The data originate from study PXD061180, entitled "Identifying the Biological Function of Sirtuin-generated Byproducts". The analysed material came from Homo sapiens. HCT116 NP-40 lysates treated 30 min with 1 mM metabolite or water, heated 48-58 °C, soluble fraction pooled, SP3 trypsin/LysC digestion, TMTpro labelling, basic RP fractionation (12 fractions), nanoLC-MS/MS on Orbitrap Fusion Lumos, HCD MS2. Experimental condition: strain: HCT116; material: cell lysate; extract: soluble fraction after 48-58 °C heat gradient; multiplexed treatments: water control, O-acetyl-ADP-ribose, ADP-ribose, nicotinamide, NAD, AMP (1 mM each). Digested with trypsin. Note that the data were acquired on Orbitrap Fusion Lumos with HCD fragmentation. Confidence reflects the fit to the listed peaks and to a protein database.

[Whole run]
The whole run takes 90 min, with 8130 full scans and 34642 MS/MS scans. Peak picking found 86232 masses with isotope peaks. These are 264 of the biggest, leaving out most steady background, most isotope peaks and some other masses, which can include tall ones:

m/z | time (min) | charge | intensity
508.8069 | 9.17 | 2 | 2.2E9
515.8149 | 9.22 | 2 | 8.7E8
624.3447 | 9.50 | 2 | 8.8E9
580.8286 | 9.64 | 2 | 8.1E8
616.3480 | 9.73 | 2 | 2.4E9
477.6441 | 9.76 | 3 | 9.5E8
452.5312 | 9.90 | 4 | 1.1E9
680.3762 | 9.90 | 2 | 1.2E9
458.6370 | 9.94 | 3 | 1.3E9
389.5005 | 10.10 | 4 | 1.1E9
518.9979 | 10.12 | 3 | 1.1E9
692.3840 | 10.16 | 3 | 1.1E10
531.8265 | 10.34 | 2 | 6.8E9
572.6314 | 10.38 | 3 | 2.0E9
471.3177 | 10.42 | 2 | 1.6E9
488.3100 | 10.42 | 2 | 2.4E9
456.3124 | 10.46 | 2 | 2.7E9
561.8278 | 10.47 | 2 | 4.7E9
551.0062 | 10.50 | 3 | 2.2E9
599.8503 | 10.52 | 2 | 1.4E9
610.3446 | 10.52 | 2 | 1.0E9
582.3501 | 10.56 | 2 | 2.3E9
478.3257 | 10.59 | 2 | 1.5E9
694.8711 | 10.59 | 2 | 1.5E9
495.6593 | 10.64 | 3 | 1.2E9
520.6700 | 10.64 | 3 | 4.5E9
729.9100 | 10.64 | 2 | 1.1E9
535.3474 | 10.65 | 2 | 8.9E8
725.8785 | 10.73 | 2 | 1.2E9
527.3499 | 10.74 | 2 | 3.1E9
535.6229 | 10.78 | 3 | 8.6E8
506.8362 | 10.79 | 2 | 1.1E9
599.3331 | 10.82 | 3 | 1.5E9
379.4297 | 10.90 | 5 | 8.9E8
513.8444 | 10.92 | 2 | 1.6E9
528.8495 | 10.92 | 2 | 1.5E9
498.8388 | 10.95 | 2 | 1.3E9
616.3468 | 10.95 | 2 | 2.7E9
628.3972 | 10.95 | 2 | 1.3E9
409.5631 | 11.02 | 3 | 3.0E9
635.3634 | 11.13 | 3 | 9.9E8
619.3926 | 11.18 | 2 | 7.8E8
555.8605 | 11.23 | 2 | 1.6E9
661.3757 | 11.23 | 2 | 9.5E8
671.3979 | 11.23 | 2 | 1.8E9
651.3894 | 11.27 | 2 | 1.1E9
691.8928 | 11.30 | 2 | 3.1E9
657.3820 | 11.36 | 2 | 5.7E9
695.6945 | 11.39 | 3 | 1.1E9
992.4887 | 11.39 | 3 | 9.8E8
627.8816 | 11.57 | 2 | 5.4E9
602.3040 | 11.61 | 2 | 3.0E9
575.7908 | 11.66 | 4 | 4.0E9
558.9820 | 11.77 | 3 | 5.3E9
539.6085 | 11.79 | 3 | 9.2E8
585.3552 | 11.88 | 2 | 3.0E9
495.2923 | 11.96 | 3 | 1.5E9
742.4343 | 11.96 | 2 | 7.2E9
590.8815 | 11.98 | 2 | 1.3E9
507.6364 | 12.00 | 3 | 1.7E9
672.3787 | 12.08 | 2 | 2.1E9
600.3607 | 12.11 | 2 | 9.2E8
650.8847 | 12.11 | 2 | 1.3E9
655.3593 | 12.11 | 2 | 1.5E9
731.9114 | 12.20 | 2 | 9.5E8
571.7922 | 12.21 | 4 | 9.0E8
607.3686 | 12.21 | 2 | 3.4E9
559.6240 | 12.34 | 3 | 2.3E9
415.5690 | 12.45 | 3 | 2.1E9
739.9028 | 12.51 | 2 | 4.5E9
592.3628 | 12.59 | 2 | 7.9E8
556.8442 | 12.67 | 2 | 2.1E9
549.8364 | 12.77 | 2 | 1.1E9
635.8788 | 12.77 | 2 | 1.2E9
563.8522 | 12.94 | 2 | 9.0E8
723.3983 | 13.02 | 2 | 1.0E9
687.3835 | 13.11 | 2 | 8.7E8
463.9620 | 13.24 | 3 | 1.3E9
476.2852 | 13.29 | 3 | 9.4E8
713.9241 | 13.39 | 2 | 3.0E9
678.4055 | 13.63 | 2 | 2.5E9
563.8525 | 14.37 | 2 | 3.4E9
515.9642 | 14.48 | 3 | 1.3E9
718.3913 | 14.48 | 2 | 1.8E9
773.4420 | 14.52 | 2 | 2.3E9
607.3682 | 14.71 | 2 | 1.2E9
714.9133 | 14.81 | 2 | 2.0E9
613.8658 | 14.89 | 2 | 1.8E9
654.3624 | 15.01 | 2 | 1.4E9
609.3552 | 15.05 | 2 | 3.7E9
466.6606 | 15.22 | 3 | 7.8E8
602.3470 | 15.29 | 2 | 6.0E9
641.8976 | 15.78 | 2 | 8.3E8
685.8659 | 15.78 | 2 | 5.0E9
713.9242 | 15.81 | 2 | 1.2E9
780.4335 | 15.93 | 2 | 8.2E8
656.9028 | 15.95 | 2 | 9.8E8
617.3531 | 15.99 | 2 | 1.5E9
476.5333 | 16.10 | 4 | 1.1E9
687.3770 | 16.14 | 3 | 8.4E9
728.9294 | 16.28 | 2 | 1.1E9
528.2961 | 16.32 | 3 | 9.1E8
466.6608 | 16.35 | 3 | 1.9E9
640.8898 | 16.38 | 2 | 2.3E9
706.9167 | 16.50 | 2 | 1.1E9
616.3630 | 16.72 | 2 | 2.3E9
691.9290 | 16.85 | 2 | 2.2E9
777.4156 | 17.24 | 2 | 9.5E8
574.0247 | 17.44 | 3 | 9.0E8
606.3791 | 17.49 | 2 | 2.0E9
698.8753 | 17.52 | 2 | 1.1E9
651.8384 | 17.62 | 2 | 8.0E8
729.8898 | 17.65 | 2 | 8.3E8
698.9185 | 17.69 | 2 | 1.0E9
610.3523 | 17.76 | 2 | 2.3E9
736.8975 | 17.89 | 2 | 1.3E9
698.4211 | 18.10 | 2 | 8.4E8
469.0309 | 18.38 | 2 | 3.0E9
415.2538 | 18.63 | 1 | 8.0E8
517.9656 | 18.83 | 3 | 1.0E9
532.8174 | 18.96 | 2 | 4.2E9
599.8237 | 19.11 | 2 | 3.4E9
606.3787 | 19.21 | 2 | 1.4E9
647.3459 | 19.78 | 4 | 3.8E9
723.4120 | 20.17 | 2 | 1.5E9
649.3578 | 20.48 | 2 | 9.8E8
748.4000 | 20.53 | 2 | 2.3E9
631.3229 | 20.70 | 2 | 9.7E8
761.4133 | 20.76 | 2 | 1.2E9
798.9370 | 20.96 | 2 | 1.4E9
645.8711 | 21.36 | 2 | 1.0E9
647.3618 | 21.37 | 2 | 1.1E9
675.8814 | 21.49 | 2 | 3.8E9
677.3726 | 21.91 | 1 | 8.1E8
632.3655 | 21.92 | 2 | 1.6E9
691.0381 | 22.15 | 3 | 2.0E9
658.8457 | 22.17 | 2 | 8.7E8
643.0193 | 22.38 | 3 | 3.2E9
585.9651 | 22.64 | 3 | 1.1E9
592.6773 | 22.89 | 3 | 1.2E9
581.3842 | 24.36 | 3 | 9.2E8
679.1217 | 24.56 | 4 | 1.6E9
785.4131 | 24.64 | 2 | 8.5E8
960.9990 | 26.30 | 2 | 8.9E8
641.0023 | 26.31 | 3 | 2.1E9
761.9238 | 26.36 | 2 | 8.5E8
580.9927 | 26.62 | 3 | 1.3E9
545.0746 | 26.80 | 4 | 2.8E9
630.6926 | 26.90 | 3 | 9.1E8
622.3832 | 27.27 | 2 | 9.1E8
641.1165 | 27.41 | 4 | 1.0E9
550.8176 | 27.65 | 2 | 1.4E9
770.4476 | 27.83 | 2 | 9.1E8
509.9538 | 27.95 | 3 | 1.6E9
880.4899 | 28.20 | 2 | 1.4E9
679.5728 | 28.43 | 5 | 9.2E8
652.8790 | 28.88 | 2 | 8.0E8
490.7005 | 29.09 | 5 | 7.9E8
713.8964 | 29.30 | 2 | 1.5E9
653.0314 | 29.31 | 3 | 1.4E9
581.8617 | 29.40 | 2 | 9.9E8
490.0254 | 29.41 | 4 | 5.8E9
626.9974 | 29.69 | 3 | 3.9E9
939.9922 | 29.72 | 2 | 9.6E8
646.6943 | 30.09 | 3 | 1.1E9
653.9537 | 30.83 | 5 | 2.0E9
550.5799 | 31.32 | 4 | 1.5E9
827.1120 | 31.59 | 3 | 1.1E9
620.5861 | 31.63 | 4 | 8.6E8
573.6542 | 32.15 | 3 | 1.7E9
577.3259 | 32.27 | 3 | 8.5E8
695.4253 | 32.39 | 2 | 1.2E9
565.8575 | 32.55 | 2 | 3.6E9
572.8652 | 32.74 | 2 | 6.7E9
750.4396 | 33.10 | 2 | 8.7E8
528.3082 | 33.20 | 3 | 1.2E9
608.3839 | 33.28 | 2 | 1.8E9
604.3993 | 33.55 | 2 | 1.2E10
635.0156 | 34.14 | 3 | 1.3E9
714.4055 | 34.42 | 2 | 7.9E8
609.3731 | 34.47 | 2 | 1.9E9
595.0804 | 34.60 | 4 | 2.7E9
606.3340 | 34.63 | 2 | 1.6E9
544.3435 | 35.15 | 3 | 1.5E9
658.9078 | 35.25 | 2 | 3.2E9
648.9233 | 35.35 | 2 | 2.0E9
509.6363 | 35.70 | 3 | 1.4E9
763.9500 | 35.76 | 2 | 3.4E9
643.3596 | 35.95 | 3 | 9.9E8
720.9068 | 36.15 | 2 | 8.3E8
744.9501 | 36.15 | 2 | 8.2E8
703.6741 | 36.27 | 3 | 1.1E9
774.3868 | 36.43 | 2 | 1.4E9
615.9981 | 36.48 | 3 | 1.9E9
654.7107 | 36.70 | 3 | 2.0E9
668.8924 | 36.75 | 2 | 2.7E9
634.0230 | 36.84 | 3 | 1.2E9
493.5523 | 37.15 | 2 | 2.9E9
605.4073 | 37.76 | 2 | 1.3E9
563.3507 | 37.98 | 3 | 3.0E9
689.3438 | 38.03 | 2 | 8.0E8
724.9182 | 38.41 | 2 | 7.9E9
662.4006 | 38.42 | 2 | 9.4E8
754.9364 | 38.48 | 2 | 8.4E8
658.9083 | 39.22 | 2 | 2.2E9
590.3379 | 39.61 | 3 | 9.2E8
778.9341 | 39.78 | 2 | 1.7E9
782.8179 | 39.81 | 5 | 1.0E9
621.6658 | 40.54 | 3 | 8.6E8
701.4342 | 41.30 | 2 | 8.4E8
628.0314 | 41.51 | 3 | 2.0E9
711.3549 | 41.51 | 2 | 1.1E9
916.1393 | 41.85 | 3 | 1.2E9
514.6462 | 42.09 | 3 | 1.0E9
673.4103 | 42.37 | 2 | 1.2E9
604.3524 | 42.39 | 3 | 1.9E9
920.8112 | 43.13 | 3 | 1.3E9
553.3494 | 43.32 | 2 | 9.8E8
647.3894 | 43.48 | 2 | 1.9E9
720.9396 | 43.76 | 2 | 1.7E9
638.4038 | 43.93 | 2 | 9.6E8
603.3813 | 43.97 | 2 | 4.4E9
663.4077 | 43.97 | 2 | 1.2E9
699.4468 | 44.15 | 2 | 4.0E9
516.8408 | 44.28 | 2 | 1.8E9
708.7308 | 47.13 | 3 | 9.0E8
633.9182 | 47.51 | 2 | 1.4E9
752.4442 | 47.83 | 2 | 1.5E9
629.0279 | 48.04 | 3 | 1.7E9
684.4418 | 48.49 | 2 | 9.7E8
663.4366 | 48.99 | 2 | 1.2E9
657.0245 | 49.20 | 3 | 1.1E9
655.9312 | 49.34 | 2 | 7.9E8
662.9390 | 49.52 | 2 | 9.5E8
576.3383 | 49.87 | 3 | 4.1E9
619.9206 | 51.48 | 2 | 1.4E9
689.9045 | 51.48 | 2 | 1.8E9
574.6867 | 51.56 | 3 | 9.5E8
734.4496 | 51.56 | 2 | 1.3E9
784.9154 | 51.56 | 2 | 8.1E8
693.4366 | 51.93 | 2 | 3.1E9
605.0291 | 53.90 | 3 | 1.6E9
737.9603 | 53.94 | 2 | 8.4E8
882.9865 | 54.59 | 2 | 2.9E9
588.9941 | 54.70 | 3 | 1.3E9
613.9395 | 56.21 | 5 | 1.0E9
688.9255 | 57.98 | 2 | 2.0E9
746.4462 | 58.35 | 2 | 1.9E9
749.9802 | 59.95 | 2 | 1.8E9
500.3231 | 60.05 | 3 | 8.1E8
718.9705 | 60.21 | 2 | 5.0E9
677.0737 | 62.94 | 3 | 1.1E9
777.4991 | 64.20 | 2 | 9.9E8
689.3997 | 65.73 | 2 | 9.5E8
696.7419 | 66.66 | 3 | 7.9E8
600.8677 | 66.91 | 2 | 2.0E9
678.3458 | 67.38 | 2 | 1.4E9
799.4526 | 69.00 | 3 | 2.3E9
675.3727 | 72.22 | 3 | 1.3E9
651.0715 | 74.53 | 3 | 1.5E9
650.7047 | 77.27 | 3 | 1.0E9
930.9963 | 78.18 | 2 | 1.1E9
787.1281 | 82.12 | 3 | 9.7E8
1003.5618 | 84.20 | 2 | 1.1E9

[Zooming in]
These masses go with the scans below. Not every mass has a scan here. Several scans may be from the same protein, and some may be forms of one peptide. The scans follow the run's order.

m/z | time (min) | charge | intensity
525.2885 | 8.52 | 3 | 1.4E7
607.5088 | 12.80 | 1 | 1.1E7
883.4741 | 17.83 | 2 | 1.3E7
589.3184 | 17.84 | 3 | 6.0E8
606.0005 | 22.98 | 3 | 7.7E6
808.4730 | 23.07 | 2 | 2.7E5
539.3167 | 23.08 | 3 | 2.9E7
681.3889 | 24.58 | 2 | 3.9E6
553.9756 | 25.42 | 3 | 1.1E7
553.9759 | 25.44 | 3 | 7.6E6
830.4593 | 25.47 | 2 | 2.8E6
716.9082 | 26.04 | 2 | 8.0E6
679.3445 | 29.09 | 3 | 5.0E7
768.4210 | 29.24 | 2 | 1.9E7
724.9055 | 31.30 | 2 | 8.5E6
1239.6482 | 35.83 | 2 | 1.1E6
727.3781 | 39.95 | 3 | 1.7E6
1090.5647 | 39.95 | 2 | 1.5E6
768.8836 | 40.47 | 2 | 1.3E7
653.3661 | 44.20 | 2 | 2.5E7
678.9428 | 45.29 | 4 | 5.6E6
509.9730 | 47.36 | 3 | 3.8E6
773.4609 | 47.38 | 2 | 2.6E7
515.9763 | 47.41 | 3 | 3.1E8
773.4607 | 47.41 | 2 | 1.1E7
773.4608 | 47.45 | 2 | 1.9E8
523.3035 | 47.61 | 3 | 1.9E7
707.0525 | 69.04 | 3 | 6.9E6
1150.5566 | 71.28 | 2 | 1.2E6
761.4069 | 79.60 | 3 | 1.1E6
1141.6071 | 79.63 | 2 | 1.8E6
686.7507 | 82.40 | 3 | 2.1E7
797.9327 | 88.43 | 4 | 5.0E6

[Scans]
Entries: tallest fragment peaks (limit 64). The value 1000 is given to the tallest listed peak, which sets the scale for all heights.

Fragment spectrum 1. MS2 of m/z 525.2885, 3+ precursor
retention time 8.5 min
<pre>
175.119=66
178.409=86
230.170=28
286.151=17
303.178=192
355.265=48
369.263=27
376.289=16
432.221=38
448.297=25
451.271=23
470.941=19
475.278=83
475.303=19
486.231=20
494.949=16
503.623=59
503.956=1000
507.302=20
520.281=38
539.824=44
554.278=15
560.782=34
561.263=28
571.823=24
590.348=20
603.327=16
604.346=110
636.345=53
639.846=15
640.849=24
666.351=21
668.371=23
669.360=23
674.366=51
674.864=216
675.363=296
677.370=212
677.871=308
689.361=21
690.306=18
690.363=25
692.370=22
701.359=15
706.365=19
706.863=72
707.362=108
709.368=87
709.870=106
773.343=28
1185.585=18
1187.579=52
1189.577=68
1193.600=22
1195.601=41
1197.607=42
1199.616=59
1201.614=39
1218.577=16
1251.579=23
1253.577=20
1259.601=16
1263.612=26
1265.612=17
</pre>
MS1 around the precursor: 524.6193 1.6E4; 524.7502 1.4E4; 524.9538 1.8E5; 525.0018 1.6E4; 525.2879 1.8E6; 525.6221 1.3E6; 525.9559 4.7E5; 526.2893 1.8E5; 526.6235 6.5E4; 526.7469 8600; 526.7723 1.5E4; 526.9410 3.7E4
Fragment annotation:
175.119,y1 +R
303.178,y2 +Q
432.221,y3 +E
561.263,y4 +E
690.306,y5 +E
369.263,b1^2 +[TMTpro]-K[TMTpro]
507.302,b3^2 +M[Oxidation]E
571.823,b4^2 +E
636.345,b5^2 +E
286.151,y2-17
773.343,y6-64
503.956,precursor-64^3
Peptide: [TMTpro]-K[TMTpro]M[Oxidation]EEEQR (fairly high, 90%)
Source protein: Telomerase RNA component interacting RNase (TRIR, Q9BQ61)

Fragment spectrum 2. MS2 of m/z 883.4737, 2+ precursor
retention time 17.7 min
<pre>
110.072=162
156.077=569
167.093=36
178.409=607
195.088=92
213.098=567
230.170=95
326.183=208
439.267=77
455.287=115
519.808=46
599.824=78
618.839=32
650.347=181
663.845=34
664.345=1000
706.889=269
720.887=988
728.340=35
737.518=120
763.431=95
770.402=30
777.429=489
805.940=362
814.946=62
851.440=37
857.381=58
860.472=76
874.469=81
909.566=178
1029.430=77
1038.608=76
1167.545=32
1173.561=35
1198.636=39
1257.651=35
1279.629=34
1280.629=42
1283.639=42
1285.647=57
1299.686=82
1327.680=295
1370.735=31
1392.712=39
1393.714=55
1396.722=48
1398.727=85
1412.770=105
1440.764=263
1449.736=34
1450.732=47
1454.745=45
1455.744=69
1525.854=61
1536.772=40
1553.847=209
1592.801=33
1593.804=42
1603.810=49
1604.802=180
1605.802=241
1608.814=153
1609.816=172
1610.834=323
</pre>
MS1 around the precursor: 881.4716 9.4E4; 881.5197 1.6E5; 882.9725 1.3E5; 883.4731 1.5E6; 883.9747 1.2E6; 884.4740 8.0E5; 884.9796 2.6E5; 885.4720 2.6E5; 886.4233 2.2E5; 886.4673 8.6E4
Fragment annotation:
156.077,y1 +H
213.098,y2 +G
326.183,y3 +L
439.267,y4 +L
728.340,y6 +C[Carbamidomethyl]E
857.381,y7 +E
1029.430,y9 +GD
737.518,b1 +[TMTpro]-K[TMTpro]
909.566,b3 +GD
1038.608,b4 +E
1198.636,b5 +C[Carbamidomethyl]
599.824,b5^2
1327.680,b6 +E
664.345,b6^2
1440.764,b7 +L
720.887,b7^2
1553.847,b8 +L
777.429,b8^2
805.940,b9^2 +G
195.088,y2-18
1299.686,a6
1412.770,a7
1525.854,a8
874.469,precursor-18^2
110.072,imm H
Peptide: [TMTpro]-K[TMTpro]GDEC[Carbamidomethyl]ELLGH (high, 99%)
Source protein: Elongation factor Tu, mitochondrial (TUFM, P49411)

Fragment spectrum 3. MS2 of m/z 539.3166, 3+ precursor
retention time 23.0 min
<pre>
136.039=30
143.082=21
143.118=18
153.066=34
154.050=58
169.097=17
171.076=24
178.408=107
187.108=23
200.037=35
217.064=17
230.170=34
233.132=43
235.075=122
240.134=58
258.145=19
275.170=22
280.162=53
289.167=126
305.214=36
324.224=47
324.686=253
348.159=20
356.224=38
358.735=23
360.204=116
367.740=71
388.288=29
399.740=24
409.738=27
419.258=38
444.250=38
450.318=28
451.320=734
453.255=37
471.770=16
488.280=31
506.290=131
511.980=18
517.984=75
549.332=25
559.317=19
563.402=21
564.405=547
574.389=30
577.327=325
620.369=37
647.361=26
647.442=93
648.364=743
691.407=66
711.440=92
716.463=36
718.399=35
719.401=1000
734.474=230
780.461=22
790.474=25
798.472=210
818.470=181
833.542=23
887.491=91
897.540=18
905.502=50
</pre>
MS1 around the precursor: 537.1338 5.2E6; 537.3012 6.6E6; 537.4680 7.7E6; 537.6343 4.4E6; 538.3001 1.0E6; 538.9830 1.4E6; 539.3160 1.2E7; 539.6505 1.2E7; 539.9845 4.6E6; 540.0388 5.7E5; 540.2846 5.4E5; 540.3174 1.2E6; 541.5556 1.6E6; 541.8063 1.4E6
Fragment annotation:
451.320,y1 +K[TMTpro]
564.405,y2 +L
711.440,y3 +M[Oxidation]
356.224,y3^2
798.472,y4 +S
399.740,y4^2
897.540,y5 +V
419.258,b1 +[TMTpro]-N
506.290,b2 +S
577.327,b3 +A
648.364,b4 +A
719.401,b5 +A
818.470,b6 +V
905.502,b7 +S
647.442,y3-64
324.224,y3-64^2
734.474,y4-64
780.461,y4-18
367.740,y4-64^2
833.542,y5-64
488.280,b2-18
559.317,b3-18
887.491,b7-18
549.332,a3
620.369,a4
691.407,a5
790.474,a6
517.984,precursor-64^3
143.082,int AA
169.097,int VS-18
187.108,int VS
217.064,int SM[Oxidation]-18
235.075,int SM[Oxidation]
240.134,int AVS-18
258.145,int AVS
348.159,int SM[Oxidation]L
305.214,cleaved tag
Peptide: [TMTpro]-NSAAAVSM[Oxidation]LK[TMTpro] (high, 99%)
Source protein: Proteasome subunit alpha type-4 (PSMA4, P25789)

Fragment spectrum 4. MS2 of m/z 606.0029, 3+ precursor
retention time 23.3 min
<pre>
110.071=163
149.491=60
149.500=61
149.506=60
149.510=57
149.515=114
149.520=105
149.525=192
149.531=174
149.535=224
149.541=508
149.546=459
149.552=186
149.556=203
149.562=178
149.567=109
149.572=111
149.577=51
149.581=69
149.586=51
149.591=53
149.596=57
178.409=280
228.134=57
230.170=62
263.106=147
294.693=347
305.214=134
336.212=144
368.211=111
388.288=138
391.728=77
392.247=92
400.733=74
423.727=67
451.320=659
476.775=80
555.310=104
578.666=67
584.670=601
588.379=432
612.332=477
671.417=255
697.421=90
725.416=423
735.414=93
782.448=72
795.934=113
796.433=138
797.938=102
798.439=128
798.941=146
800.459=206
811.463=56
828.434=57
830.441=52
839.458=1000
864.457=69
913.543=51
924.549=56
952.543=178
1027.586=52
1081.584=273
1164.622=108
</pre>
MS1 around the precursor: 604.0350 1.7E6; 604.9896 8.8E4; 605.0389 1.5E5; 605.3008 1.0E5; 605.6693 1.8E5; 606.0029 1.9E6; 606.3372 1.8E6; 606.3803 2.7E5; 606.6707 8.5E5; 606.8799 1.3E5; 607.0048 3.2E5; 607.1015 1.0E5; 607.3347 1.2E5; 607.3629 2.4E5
Fragment annotation:
451.320,y1 +K[TMTpro]
588.379,y2 +H
294.693,y2^2
735.414,y3 +M[Oxidation]
368.211,y3^2
864.457,y4 +E
392.247,b1 +[TMTpro]-S
555.310,b2 +Y
612.332,b3 +G
725.416,b4 +L
839.458,b5 +N
952.543,b6 +I
1081.584,b7 +E
671.417,y3-64
336.212,y3-64^2
800.459,y4-64
423.727,y4-18^2
913.543,y5-64
1027.586,y6-64
1164.622,b8-64
697.421,a4
811.463,a5
924.549,a6
584.670,precursor-64^3
228.134,int LN
110.071,imm H
305.214,cleaved tag
Peptide: [TMTpro]-SYGLNIEM[Oxidation]HK[TMTpro] (high, 99%)
Source protein: Transducin-like enhancer protein 1 (TLE1, Q04724) (or a close relative)

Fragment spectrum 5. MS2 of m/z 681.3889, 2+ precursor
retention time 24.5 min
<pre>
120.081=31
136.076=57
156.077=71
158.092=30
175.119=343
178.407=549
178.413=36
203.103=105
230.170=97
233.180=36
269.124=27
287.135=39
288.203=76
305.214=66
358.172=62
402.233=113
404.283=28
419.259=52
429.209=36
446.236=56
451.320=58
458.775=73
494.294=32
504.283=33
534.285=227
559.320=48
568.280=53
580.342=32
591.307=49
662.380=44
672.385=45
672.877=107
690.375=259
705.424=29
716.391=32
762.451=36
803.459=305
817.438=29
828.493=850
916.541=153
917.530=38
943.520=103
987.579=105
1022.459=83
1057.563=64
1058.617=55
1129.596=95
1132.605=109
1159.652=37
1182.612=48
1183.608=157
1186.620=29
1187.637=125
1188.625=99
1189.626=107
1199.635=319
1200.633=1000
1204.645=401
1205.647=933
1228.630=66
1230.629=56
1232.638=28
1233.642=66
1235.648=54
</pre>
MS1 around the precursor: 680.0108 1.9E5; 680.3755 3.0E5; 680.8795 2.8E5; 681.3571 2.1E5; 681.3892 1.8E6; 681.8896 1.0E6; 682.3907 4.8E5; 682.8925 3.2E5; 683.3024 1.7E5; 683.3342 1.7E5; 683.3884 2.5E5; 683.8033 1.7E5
Fragment annotation:
175.119,y1 +R
446.236,y4 +AAE
559.320,y5 +L
828.493,y8 +GVL
943.520,y9 +D
419.259,b1 +[TMTpro]-N
534.285,b2 +D
591.307,b3 +G
690.375,b4 +V
803.459,b5 +L
916.541,b6 +L
987.579,b7 +A
1058.617,b8 +A
158.092,y1-17
287.135,y2-17
358.172,y3-17
429.209,y4-17
662.380,a4
672.385,precursor-18^2
672.877,precursor-17^2
305.214,cleaved tag
Peptide: [TMTpro]-NDGVLLAAER (high, 99%)
Source protein: Proteasome subunit alpha type-4 (PSMA4, P25789)

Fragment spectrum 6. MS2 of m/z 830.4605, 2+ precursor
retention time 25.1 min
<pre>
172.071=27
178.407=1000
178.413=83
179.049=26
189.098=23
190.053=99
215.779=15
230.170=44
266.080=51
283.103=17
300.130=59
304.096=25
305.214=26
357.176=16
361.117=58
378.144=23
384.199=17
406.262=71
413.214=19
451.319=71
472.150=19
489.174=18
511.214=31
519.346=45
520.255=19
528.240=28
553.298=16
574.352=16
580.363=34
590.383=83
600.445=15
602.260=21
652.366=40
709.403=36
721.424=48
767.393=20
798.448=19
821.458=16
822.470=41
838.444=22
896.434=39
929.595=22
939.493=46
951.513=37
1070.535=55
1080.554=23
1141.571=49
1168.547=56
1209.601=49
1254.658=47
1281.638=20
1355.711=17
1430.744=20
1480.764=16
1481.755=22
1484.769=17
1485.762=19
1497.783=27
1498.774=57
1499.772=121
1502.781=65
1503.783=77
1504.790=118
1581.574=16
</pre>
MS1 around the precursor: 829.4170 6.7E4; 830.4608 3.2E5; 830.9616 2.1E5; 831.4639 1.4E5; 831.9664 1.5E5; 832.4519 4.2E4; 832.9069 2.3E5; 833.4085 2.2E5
Fragment annotation:
451.319,y1 +K[TMTpro]
580.363,y2 +E
709.403,y3 +E
838.444,y4 +E
939.493,y5 +T
1070.535,y6 +M
1141.571,y7 +A
1254.658,y8 +L
406.262,b1 +[TMTpro]-T
519.346,b2 +L
590.383,b3 +A
721.424,b4 +M
822.470,b5 +T
951.513,b6 +E
1080.554,b7 +E
1209.601,b8 +E
821.458,precursor-18^2
305.214,cleaved tag
Peptide: [TMTpro]-TLAMTEEEK[TMTpro] (high, 99%)
Source protein: Elongation factor Tu, mitochondrial (TUFM, P49411)

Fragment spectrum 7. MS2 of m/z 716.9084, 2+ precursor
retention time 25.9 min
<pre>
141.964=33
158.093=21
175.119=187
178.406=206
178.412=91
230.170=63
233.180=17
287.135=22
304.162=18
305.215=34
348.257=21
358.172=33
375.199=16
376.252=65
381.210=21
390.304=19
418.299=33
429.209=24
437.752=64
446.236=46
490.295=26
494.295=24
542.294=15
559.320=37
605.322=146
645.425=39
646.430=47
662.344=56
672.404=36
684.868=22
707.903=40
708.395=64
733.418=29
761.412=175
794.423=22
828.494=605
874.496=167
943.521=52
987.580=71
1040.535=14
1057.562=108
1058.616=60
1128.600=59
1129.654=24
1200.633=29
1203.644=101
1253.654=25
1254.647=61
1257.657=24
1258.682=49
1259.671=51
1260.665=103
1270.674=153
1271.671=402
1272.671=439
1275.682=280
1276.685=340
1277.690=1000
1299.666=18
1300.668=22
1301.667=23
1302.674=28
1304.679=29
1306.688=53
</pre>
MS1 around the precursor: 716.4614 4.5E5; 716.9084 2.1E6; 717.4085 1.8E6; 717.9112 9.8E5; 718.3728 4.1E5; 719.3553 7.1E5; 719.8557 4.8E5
Against scan 5, this peptide measures about 71.04 Da heavier. Recurring here: that scan's y1, y4, y5, y8 and y9. Shifted by that mass: that scan's b1 to 490.295 (b2 here), b2 to 605.322 (b3 here), b3 to 662.344 (b4 here), b4 to 761.412 (b5 here), b5 to 874.496 (b6 here).
Fragment annotation:
175.119,y1 +R
304.162,y2 +E
375.199,y3 +A
446.236,y4 +A
559.320,y5 +L
672.404,y6 +L
828.494,y8 +GV
943.521,y9 +D
1057.562,y10 +N
376.252,b1 +[TMTpro]-A
490.295,b2 +N
605.322,b3 +D
662.344,b4 +G
761.412,b5 +V
874.496,b6 +L
987.580,b7 +L
1058.616,b8 +A
1129.654,b9 +A
158.093,y1-17
287.135,y2-17
358.172,y3-17
429.209,y4-17
542.294,y5-17
1040.535,y10-17
348.257,a1
733.418,a5
707.903,precursor-18^2
708.395,precursor-17^2
305.215,cleaved tag
Peptide: [TMTpro]-ANDGVLLAAER (high, 99%)
Source protein: Proteasome subunit alpha type-4 (PSMA4, P25789)

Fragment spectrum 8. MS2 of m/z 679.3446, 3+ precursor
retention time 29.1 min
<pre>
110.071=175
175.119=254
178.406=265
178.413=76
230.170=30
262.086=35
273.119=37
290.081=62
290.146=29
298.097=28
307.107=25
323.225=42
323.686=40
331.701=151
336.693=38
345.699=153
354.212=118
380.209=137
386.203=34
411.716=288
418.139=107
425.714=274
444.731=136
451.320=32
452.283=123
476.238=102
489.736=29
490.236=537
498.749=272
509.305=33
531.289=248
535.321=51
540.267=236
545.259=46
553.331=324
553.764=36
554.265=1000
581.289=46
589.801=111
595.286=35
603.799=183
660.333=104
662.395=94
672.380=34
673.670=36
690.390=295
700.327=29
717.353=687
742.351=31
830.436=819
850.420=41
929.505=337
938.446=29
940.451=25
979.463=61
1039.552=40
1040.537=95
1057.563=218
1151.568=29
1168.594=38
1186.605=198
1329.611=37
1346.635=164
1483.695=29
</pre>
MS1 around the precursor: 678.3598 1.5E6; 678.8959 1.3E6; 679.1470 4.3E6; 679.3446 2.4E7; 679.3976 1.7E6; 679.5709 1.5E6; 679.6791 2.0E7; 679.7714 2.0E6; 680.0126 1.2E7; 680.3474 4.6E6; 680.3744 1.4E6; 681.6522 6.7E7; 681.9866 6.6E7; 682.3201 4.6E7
Fragment annotation:
175.119,y1 +R
290.146,y2 +D
531.289,y5 +GAL
660.333,y6 +E
717.353,y7 +G
830.436,y8 +L
929.505,y9 +V
1057.563,y10 +Q
1186.605,y11 +E
1346.635,y12 +C[Carbamidomethyl]
1483.695,y13 +H
742.351,y13^2
452.283,b1 +[TMTpro]-F
553.331,b2 +T
690.390,b3 +H
345.699,b3^2
850.420,b4 +C[Carbamidomethyl]
425.714,b4^2
979.463,b5 +E
490.236,b5^2
554.265,b6^2 +Q
603.799,b7^2 +V
273.119,y2-17
386.203,y3-17
700.327,y7-17
1039.552,y10-18
1040.537,y10-17
1168.594,y11-18
1329.611,y12-17
535.321,b2-18
672.380,b3-18
336.693,b3-18^2
545.259,b6-18^2
595.286,b7-17^2
662.395,a3
673.670,precursor-17^3
262.086,int C[Carbamidomethyl]E-28
290.081,int C[Carbamidomethyl]E
298.097,int HC[Carbamidomethyl]
418.139,int C[Carbamidomethyl]EQ
110.071,imm H
Peptide: [TMTpro]-FTHC[Carbamidomethyl]EQVLGEGALDR (high, 99%)
Source protein: E3 ubiquitin-protein ligase TRIM47 (TRIM47, Q96LD4)

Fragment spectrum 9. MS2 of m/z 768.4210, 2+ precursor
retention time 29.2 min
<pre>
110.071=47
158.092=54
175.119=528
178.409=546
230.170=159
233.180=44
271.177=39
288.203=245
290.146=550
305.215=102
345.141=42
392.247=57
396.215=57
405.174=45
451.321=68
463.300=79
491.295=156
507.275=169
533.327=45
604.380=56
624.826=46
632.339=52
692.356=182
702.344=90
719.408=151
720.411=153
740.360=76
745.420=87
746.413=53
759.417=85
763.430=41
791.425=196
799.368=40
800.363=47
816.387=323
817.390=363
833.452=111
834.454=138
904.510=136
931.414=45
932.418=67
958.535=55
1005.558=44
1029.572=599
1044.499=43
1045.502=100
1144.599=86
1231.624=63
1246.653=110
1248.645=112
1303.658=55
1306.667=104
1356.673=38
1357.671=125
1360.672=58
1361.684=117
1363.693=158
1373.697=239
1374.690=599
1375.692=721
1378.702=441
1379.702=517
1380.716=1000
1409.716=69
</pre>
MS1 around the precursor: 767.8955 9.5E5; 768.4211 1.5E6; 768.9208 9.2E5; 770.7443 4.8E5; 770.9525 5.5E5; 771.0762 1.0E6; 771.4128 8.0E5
Fragment annotation:
175.119,y1 +R
288.203,y2 +L
632.339,y5 +TNE
745.420,y6 +L
958.535,y8 +NV
1029.572,y9 +A
1144.599,y10 +D
392.247,b1 +[TMTpro]-S
507.275,b2 +D
692.356,b4 +AN
791.425,b5 +V
904.510,b6 +L
1005.558,b7 +T
1248.645,b9 +NE
158.092,y1-17
271.177,y2-17
1231.624,b9-17
763.430,a5
759.417,precursor-18^2
345.141,int TNE
305.215,cleaved tag
Peptide: [TMTpro]-SDANVLTNELR (high, 99%)
Source protein: Proteasome subunit alpha type-4 (PSMA4, P25789)

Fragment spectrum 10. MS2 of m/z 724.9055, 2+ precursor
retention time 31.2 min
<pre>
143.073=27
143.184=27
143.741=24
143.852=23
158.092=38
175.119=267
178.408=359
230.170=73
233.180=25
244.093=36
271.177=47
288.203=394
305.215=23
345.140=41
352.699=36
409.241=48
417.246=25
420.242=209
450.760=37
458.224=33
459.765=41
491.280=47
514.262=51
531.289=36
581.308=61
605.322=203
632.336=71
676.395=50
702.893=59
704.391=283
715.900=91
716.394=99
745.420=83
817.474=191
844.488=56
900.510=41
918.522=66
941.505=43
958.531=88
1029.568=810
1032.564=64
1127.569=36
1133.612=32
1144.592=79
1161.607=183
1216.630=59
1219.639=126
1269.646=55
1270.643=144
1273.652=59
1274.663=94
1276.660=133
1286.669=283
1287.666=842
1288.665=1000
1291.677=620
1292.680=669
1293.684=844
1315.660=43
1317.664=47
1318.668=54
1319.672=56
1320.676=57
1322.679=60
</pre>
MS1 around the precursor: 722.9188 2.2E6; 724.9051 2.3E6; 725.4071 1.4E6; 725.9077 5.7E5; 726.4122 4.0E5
Against scan 9, this peptide measures about 87.03 Da lighter. Recurring here: that scan's y1, y2, y5, y6, y8 and y9. Moved by the same mass: scan 9's b2 to 420.242 (b1 here), b4 to 605.322 (b3 here), b5 to 704.391 (b4 here), b6 to 817.474 (b5 here), b7 to 918.522 (b6 here).
Fragment annotation:
175.119,y1 +R
288.203,y2 +L
417.246,y3 +E
531.289,y4 +N
632.336,y5 +T
745.420,y6 +L
844.488,y7 +V
958.531,y8 +N
1029.568,y9 +A
420.242,b1 +[TMTpro]-D
491.280,b2 +A
605.322,b3 +N
704.391,b4 +V
817.474,b5 +L
918.522,b6 +T
1032.564,b7 +N
1161.607,b8 +E
158.092,y1-17
271.177,y2-17
514.262,y4-17
941.505,y8-17
900.510,b6-18
676.395,a4
1133.612,a8
715.900,precursor-18^2
716.394,precursor-17^2
345.140,int TNE
458.224,int LTNE
305.215,cleaved tag
Peptide: [TMTpro]-DANVLTNELR (high, 99%)
Source protein: Proteasome subunit alpha type-4 (PSMA4, P25789)

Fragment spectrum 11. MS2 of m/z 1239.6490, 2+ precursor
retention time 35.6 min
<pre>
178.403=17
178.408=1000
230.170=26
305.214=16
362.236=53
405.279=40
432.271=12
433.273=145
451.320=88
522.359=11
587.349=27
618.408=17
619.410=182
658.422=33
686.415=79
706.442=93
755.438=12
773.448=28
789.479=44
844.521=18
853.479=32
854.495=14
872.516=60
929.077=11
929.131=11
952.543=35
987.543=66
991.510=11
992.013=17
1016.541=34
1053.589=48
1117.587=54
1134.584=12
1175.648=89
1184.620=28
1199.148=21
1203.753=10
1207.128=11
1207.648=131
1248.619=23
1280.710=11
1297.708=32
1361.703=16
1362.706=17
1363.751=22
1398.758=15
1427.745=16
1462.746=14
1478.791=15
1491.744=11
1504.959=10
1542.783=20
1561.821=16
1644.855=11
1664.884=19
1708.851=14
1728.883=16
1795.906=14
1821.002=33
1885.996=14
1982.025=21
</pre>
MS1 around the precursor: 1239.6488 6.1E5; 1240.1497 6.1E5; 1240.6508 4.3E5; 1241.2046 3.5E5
Fragment annotation:
451.320,y1 +K[TMTpro]
522.359,y2 +A
619.410,y3 +P
706.442,y4 +S
853.479,y5 +M[Oxidation]
1016.541,y6 +Y
1117.587,y7 +T
1491.744,y10 +M[Oxidation]NI
362.236,b1 +[TMTpro]-G
433.273,b2 +A
587.349,b4 +PG
686.415,b5 +V
773.448,b6 +S
872.516,b7 +V
987.543,b8 +D
1134.584,b9 +M[Oxidation]
1248.619,b10 +N
1361.703,b11 +I
1462.746,b12 +T
789.479,y5-64
952.543,y6-64
1053.589,y7-64
1280.710,y9-64
1427.745,y10-64
1542.783,y11-64
1728.883,y13-64
1982.025,y16-64
755.438,b6-18
1184.620,b10-64
1297.708,b11-64
1398.758,b12-64
1561.821,b13-64
1708.851,b14-64
405.279,a2
658.422,a5
844.521,a7
1207.648,precursor-64^2
305.214,cleaved tag
1362.706,b11 M+1
Peptide: [TMTpro]-GAPGVSVDM[Oxidation]NITYM[Oxidation]SPAK[TMTpro] (high, 99%)
Source protein: Acyl-coenzyme A thioesterase 13 (ACOT13, Q9NPJ3)

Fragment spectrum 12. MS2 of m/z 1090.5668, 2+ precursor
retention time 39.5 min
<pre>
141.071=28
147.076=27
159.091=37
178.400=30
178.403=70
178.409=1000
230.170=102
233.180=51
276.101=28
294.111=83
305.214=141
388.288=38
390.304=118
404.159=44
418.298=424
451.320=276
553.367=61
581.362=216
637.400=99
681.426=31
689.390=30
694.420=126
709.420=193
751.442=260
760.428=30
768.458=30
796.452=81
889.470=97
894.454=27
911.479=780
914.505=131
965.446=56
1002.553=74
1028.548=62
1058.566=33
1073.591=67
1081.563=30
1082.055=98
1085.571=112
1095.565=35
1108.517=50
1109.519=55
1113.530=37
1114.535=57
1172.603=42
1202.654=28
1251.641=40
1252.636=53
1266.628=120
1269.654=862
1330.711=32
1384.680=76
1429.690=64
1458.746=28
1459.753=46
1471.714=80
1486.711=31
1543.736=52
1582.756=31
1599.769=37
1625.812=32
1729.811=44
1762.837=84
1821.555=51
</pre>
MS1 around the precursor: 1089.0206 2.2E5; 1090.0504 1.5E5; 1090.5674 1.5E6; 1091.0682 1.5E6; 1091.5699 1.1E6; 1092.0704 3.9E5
Fragment annotation:
451.320,y1 +K[TMTpro]
637.400,y2 +W
694.420,y3 +G
751.442,y4 +G
914.505,y5 +Y
1028.548,y6 +N
1085.571,y7 +G
1172.603,y8 +S
1269.654,y9 +P
1384.680,y10 +D
1471.714,y11 +S
1599.769,y12 +Q
1762.837,y13 +Y
418.298,b1 +[TMTpro]-L
581.362,b2 +Y
709.420,b3 +Q
796.452,b4 +S
911.479,b5 +D
1095.565,b7 +PS
1266.628,b9 +GN
1429.690,b10 +Y
1486.711,b11 +G
1543.736,b12 +G
1729.811,b13 +W
1251.641,y9-18
1252.636,y9-17
1582.756,y12-17
894.454,b5-17
390.304,a1
553.367,a2
681.426,a3
768.458,a4
1081.563,precursor-18^2
1082.055,precursor-17^2
159.091,imm W
305.214,cleaved tag
Peptide: [TMTpro]-LYQSDPSGNYGGWK[TMTpro] (high, 99%)
Source protein: Proteasome subunit alpha type-4 (PSMA4, P25789)

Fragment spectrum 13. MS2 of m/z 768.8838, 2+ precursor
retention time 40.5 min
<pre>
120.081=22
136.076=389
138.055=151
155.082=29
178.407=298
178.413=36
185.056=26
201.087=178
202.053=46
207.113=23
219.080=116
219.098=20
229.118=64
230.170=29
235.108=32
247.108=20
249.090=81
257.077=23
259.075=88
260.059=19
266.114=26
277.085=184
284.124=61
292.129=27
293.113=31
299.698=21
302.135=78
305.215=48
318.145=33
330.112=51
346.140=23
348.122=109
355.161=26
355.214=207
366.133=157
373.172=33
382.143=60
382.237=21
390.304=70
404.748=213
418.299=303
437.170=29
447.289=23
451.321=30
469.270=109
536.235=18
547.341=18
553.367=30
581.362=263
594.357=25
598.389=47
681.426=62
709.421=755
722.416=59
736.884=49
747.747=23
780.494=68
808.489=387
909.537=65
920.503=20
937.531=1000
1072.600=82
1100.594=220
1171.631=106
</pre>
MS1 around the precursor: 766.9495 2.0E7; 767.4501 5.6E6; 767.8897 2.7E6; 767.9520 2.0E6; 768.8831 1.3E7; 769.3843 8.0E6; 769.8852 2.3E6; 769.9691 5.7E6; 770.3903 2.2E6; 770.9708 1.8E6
Fragment annotation:
219.098,y2 +EA
366.133,y3 +M[Oxidation]
437.170,y4 +A
418.299,b1 +[TMTpro]-L
581.362,b2 +Y
709.421,b3 +Q
808.489,b4 +V
937.531,b5 +E
1100.594,b6 +Y
1171.631,b7 +A
201.087,y2-18
302.135,y3-64
348.122,y3-18
373.172,y4-64
536.235,y5-64
920.503,b5-17
390.304,a1
553.367,a2
681.426,a3
780.494,a4
909.537,a5
1072.600,a6
736.884,precursor-64^2
207.113,int YA-28
219.080,int AM[Oxidation]
229.118,int VE
235.108,int YA
249.090,int M[Oxidation]E-28
259.075,int M[Oxidation]E-18
277.085,int M[Oxidation]E
292.129,int YQ
293.113,int EY
382.143,int YAM[Oxidation]
136.076,imm Y
305.215,cleaved tag
Peptide: [TMTpro]-LYQVEYAM[Oxidation]EA (high, 99%)
Source protein: Proteasome subunit alpha type-4 (PSMA4, P25789)

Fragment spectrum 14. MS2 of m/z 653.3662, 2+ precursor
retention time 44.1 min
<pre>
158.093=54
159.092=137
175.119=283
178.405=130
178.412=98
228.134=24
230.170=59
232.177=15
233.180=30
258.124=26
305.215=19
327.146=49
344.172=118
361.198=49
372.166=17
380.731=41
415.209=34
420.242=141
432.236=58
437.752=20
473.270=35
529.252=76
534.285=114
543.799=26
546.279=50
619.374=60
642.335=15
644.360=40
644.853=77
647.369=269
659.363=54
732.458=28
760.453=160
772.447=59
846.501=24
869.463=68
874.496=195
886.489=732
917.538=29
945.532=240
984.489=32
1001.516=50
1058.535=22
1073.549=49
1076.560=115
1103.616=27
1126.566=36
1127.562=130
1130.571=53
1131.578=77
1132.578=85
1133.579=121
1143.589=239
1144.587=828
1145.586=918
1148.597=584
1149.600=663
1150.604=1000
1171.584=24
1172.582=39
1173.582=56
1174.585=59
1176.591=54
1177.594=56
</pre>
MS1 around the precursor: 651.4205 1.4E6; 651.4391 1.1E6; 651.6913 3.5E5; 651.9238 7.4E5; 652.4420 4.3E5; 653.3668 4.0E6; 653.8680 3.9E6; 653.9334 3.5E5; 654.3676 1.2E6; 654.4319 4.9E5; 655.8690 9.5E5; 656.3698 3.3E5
Fragment annotation:
175.119,y1 +R
361.198,y2 +W
432.236,y3 +A
546.279,y4 +N
659.363,y5 +L
772.447,y6 +L
886.489,y7 +N
420.242,b1 +[TMTpro]-D
534.285,b2 +N
647.369,b3 +L
760.453,b4 +L
874.496,b5 +N
945.532,b6 +A
158.093,y1-17
344.172,y2-17
415.209,y3-17
529.252,y4-17
642.335,y5-17
869.463,y7-17
619.374,a3
732.458,a4
846.501,a5
917.538,a6
644.360,precursor-18^2
644.853,precursor-17^2
372.166,int NAW
159.092,imm W
305.215,cleaved tag
Peptide: [TMTpro]-DNLLNAWR (high, 99%)
Source protein: Transducin-like enhancer protein 1 (TLE1, Q04724) (or a close relative)

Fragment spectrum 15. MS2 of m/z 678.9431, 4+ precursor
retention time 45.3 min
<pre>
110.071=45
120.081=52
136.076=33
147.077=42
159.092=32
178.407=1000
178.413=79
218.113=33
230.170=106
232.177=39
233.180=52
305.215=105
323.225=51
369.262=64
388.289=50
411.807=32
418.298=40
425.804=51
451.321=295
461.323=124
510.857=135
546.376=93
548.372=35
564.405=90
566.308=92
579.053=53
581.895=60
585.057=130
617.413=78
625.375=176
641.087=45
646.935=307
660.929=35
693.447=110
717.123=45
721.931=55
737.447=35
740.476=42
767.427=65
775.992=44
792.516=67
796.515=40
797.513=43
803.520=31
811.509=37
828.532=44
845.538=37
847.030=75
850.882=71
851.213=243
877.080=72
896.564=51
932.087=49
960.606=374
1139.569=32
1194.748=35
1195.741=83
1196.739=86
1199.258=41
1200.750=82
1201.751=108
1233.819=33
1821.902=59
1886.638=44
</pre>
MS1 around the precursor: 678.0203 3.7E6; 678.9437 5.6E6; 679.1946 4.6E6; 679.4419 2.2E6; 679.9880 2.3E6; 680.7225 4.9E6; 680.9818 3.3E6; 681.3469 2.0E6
Fragment annotation:
451.321,y1 +K[TMTpro]
564.405,y2 +I
693.447,y3 +E
792.516,y4 +V
960.606,y6 +PA
740.476,y8^2 +SK[TMTpro]
775.992,y9^2 +A
811.509,y10^2 +A
847.030,y11^2 +A
896.564,y12^2 +V
932.087,y13^2 +A
369.262,b1^2 +[TMTpro]-K[TMTpro]
425.804,b2^2 +I
461.323,b3^2 +A
510.857,b4^2 +V
546.376,b5^2 +A
581.895,b6^2 +A
1233.819,b7 +A
617.413,b7^2
660.929,b8^2 +S
877.080,b9^2 +K[TMTpro]
585.057,b9^3
641.087,b11^3 +PA
717.123,b13^3 +VE
845.538,y5-18
305.215,cleaved tag
Peptide: [TMTpro]-K[TMTpro]IAVAAASK[TMTpro]PAVEIK[TMTpro] (high, 99%)
Source protein: Cellular retinoic acid-binding protein 2 (CRABP2, P29373)

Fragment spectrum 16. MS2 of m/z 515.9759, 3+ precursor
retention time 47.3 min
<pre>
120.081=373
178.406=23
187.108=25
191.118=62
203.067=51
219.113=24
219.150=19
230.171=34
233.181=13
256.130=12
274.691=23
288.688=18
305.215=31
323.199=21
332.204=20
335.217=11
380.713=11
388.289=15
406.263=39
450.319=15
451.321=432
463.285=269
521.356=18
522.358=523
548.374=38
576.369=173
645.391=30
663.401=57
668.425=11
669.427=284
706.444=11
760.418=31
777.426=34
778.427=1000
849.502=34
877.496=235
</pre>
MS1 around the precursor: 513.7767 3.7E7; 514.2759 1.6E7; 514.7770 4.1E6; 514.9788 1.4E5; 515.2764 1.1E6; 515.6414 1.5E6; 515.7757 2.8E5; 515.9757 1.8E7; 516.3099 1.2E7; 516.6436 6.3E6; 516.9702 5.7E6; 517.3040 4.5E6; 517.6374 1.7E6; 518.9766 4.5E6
Fragment annotation:
451.321,y1 +K[TMTpro]
522.358,y2 +A
669.427,y3 +F
335.217,y3^2
406.263,b1 +[TMTpro]-T
463.285,b2 +G
576.369,b3 +I
663.401,b4 +S
778.427,b5 +D
877.496,b6 +V
645.391,b4-18
760.418,b5-18
548.374,a3
849.502,a6
191.118,int FA-28
203.067,int SD
219.113,int FA
120.081,imm F
305.215,cleaved tag
Peptide: [TMTpro]-TGISDVFAK[TMTpro] (high, 99%)
Source protein: Nucleolin (NCL, P19338)

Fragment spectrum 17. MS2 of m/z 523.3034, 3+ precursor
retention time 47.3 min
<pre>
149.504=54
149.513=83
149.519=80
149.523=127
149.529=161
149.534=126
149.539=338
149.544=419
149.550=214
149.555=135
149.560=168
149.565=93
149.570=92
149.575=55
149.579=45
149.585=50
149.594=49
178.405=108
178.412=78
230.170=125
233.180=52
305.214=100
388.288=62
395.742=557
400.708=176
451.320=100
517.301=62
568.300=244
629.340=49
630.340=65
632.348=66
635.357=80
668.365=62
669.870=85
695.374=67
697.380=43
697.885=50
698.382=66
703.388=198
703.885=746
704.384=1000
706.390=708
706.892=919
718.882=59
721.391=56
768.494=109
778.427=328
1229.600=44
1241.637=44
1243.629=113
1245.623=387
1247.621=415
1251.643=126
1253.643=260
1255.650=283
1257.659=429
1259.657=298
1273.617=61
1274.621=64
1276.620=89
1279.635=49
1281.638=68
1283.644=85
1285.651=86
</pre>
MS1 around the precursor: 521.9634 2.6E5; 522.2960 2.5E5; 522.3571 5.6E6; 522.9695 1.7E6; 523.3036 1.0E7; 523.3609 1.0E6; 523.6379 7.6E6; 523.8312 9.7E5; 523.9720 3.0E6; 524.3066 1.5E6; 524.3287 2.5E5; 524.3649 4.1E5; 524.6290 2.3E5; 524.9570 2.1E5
Fragment annotation: nothing assigned
Peptide: unknown

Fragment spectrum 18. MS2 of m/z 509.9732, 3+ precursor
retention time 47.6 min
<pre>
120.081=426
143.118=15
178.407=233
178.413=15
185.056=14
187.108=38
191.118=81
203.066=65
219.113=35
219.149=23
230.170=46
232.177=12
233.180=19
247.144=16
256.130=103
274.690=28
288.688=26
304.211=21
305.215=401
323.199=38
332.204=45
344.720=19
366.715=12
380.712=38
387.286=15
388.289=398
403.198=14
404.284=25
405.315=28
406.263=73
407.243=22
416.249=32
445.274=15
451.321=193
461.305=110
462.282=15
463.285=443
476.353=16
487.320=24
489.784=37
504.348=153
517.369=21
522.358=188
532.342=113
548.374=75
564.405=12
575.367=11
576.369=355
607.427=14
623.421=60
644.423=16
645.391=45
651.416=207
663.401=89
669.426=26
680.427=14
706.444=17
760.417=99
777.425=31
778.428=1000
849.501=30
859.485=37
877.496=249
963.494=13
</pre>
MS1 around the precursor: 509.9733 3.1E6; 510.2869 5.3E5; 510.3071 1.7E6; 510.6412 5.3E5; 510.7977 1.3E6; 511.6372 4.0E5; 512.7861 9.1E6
Fragment annotation: nothing assigned
Peptide: unassigned

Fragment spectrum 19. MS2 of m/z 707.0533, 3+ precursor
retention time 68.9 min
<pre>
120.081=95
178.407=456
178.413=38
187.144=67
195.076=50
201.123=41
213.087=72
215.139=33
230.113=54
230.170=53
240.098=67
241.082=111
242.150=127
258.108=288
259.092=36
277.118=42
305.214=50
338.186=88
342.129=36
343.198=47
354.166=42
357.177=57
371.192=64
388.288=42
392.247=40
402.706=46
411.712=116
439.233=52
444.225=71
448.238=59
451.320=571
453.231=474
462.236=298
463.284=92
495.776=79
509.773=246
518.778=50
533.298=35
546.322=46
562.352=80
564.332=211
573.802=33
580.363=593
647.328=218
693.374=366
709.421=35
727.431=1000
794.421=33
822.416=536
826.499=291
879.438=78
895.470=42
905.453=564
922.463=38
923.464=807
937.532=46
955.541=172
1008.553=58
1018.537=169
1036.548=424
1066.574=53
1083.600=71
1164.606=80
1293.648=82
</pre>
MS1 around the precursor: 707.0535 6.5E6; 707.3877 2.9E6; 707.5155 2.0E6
Fragment annotation:
451.320,y1 +K[TMTpro]
580.363,y2 +E
727.431,y3 +F
826.499,y4 +V
955.541,y5 +E
1083.600,y6 +Q
392.247,b1 +[TMTpro]-S
463.284,b2 +A
564.332,b3 +T
693.374,b4 +E
822.416,b5 +E
923.464,b6 +T
1036.548,b7 +L
1164.606,b8 +Q
1293.648,b9 +E
562.352,y2-18
709.421,y3-18
937.532,y5-18
1066.574,y6-17
533.298,y6-18^2
546.322,b3-18
905.453,b6-18
1018.537,b7-18
794.421,a5
895.470,a6
1008.553,a7
187.144,int TL-28
215.139,int TL
230.113,int QE-28
240.098,int QE-18
241.082,int EE-18
242.150,int LQ
258.108,int QE
259.092,int EE
277.118,int FE
343.198,int TLQ
357.177,int QEV
371.192,int LQE
120.081,imm F
305.214,cleaved tag
Peptide: [TMTpro]-SATEETLQEVFEK[TMTpro] (high, 99%)
Source protein: Nucleolin (NCL, P19338)

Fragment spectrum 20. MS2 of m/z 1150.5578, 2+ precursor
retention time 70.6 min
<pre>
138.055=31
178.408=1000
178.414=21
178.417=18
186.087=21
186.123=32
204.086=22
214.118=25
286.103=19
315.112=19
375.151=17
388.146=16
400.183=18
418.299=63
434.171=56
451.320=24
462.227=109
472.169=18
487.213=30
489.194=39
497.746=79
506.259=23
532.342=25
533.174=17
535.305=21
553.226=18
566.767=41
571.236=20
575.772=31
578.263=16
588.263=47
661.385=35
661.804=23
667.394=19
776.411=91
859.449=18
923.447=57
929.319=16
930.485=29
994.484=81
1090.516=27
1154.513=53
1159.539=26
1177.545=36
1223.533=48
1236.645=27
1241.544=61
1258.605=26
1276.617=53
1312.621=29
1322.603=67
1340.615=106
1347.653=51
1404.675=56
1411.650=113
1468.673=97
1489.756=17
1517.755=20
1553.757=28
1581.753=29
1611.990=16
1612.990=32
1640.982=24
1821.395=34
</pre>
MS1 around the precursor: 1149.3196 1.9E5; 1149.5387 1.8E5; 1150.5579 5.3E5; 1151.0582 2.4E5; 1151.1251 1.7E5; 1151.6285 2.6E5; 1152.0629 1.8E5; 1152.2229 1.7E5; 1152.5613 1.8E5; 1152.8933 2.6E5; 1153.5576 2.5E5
Fragment annotation:
418.299,b1 +[TMTpro]-L
532.342,b2 +N
661.385,b3 +E
776.411,b4 +D
923.447,b5 +M[Oxidation]
994.484,b6 +A
1154.513,b7 +C[Carbamidomethyl]
1241.544,b8 +S
1340.615,b9 +V
1411.650,b10 +A
1468.673,b11 +G
1581.753,b12 +I
859.449,b5-64
930.485,b6-64
1090.516,b7-64
1177.545,b8-64
1223.533,b8-18
1276.617,b9-64
1322.603,b9-18
1347.653,b10-64
1404.675,b11-64
1517.755,b12-64
1312.621,a9
1553.757,a12
375.151,int TSDA
388.146,int SDAN
400.183,int DANV
Peptide: [TMTpro]-LNEDM[Oxidation]AC[Carbamidomethyl]SVAGITSDANVL (high, 99%)
Source protein: Proteasome subunit alpha type-4 (PSMA4, P25789)

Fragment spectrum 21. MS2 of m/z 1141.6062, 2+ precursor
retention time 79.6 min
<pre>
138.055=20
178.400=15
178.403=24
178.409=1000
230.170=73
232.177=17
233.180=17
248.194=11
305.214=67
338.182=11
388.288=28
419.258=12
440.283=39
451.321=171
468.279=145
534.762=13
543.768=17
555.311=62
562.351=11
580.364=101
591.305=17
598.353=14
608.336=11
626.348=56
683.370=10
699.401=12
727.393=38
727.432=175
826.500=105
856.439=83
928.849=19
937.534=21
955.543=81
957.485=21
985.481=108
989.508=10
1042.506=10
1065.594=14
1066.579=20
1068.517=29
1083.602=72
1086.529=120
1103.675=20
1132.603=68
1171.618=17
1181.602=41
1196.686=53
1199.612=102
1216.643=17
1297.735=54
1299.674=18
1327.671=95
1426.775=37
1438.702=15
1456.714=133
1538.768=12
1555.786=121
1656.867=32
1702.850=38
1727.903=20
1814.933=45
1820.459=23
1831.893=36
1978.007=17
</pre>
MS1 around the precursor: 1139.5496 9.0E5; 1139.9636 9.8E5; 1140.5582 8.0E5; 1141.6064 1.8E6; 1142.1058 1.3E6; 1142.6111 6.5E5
Against scan 19, this peptide measures about 163.06 Da heavier. Recurring here: that scan's y1, y2, y3, y4, y5 and y6. Moved by the same mass: scan 19's b1 to 555.311 (b2 here), b2 to 626.348 (b3 here), b3 to 727.393 (b4 here), b4 to 856.439 (b5 here), b5 to 985.481 (b6 here).
Fragment annotation:
451.321,y1 +K[TMTpro]
580.364,y2 +E
727.432,y3 +F
826.500,y4 +V
955.543,y5 +E
1083.602,y6 +Q
1196.686,y7 +L
1297.735,y8 +T
1426.775,y9 +E
1656.867,y11 +TE
1727.903,y12 +A
1814.933,y13 +S
468.279,b1 +[TMTpro]-Y
555.311,b2 +S
626.348,b3 +A
727.393,b4 +T
856.439,b5 +E
985.481,b6 +E
1086.529,b7 +T
1199.612,b8 +L
1327.671,b9 +Q
1456.714,b10 +E
1555.786,b11 +V
1702.850,b12 +F
1831.893,b13 +E
562.351,y2-18
937.534,y5-18
1065.594,y6-18
1066.579,y6-17
608.336,b3-18
1068.517,b7-18
1181.602,b8-18
1438.702,b10-18
1538.768,b11-17
440.283,a1
598.353,a3
699.401,a4
957.485,a6
1171.618,a8
1299.674,a9
1132.603,precursor-18^2
305.214,cleaved tag
Peptide: [TMTpro]-YSATEETLQEVFEK[TMTpro] (high, 99%)
Source protein: Nucleolin (NCL, P19338)

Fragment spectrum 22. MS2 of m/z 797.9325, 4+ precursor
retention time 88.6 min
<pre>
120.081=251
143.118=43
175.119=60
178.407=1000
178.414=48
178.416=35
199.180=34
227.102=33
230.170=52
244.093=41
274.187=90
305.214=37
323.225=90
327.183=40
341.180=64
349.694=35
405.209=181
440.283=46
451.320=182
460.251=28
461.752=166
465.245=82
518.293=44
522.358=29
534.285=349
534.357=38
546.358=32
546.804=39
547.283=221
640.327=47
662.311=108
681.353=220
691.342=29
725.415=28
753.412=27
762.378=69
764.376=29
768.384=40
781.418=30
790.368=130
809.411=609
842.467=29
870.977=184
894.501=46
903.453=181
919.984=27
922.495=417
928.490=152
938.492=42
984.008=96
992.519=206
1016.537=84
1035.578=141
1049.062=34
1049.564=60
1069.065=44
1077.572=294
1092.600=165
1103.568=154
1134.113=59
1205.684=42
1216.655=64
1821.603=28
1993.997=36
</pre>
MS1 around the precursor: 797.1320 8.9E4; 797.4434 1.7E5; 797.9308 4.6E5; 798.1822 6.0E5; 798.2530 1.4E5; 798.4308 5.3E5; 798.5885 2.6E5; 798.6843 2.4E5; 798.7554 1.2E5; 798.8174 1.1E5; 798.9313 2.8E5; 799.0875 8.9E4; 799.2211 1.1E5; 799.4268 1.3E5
Fragment annotation: nothing assigned
Peptide: no reliable match

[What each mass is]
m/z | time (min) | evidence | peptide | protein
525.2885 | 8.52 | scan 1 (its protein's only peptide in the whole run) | [TMTpro]-K[TMTpro]M[Oxidation]EEEQR | TRIR (rests on one peptide)
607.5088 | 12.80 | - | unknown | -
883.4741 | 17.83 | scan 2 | [TMTpro]-K[TMTpro]GDEC[Carbamidomethyl]ELLGH | TUFM
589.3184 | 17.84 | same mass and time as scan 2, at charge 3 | [TMTpro]-K[TMTpro]GDEC[Carbamidomethyl]ELLGH | TUFM
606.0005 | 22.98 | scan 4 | [TMTpro]-SYGLNIEM[Oxidation]HK[TMTpro] | TLE1 (or a close relative)
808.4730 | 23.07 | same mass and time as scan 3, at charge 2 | [TMTpro]-NSAAAVSM[Oxidation]LK[TMTpro] | PSMA4
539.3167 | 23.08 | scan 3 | [TMTpro]-NSAAAVSM[Oxidation]LK[TMTpro] | PSMA4
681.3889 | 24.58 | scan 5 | [TMTpro]-NDGVLLAAER | PSMA4
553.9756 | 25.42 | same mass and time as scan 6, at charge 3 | [TMTpro]-TLAMTEEEK[TMTpro] | TUFM
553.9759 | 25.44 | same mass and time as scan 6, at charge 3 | [TMTpro]-TLAMTEEEK[TMTpro] | TUFM
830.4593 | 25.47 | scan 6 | [TMTpro]-TLAMTEEEK[TMTpro] | TUFM
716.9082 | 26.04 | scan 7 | [TMTpro]-ANDGVLLAAER | PSMA4
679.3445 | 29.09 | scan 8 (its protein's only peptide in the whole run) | [TMTpro]-FTHC[Carbamidomethyl]EQVLGEGALDR | TRIM47 (rests on one peptide)
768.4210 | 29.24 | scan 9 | [TMTpro]-SDANVLTNELR | PSMA4
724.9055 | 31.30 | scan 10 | [TMTpro]-DANVLTNELR | PSMA4
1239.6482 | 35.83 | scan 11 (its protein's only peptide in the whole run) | [TMTpro]-GAPGVSVDM[Oxidation]NITYM[Oxidation]SPAK[TMTpro] | ACOT13 (rests on one peptide)
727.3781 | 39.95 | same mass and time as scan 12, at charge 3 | [TMTpro]-LYQSDPSGNYGGWK[TMTpro] | PSMA4
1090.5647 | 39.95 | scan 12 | [TMTpro]-LYQSDPSGNYGGWK[TMTpro] | PSMA4
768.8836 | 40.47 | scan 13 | [TMTpro]-LYQVEYAM[Oxidation]EA | PSMA4
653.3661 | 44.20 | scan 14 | [TMTpro]-DNLLNAWR | TLE1 (or a close relative)
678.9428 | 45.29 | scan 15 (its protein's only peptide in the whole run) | [TMTpro]-K[TMTpro]IAVAAASK[TMTpro]PAVEIK[TMTpro] | CRABP2 (rests on one peptide)
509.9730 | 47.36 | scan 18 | unknown | -
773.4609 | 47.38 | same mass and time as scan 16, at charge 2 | [TMTpro]-TGISDVFAK[TMTpro] | NCL
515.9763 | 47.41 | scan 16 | [TMTpro]-TGISDVFAK[TMTpro] | NCL
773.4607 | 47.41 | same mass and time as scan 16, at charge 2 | [TMTpro]-TGISDVFAK[TMTpro] | NCL
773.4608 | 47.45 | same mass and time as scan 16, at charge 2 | [TMTpro]-TGISDVFAK[TMTpro] | NCL
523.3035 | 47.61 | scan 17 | unknown | -
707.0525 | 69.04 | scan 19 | [TMTpro]-SATEETLQEVFEK[TMTpro] | NCL
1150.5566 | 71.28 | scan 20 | [TMTpro]-LNEDM[Oxidation]AC[Carbamidomethyl]SVAGITSDANVL | PSMA4
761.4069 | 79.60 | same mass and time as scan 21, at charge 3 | [TMTpro]-YSATEETLQEVFEK[TMTpro] | NCL
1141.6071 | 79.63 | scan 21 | [TMTpro]-YSATEETLQEVFEK[TMTpro] | NCL
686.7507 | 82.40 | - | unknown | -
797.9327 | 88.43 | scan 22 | unknown | -

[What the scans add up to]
- Scans 2 and 6: 2 peptides of Elongation factor Tu, mitochondrial (TUFM, P49411). These scans cover residues 289-298 and 442-450 of its 455 residues.
- Scans 3, 5, 7, 9, 10, 12, 13 and 20: 8 peptides of Proteasome subunit alpha type-4 (PSMA4, P25789). These scans cover residues 18-27, 39-49, 68-91, 147-160 and 167-176 of its 261 residues.
- Scans 4 and 14: 2 peptides of Transducin-like enhancer protein 1 (TLE1, Q04724). These scans cover residues 68-77 and 719-726 of its 770 residues. Each could also come from a close relative.
- Scans 16, 19 and 21: 3 peptides of Nucleolin (NCL, P19338). These scans cover residues 325-333 and 495-508 of its 710 residues.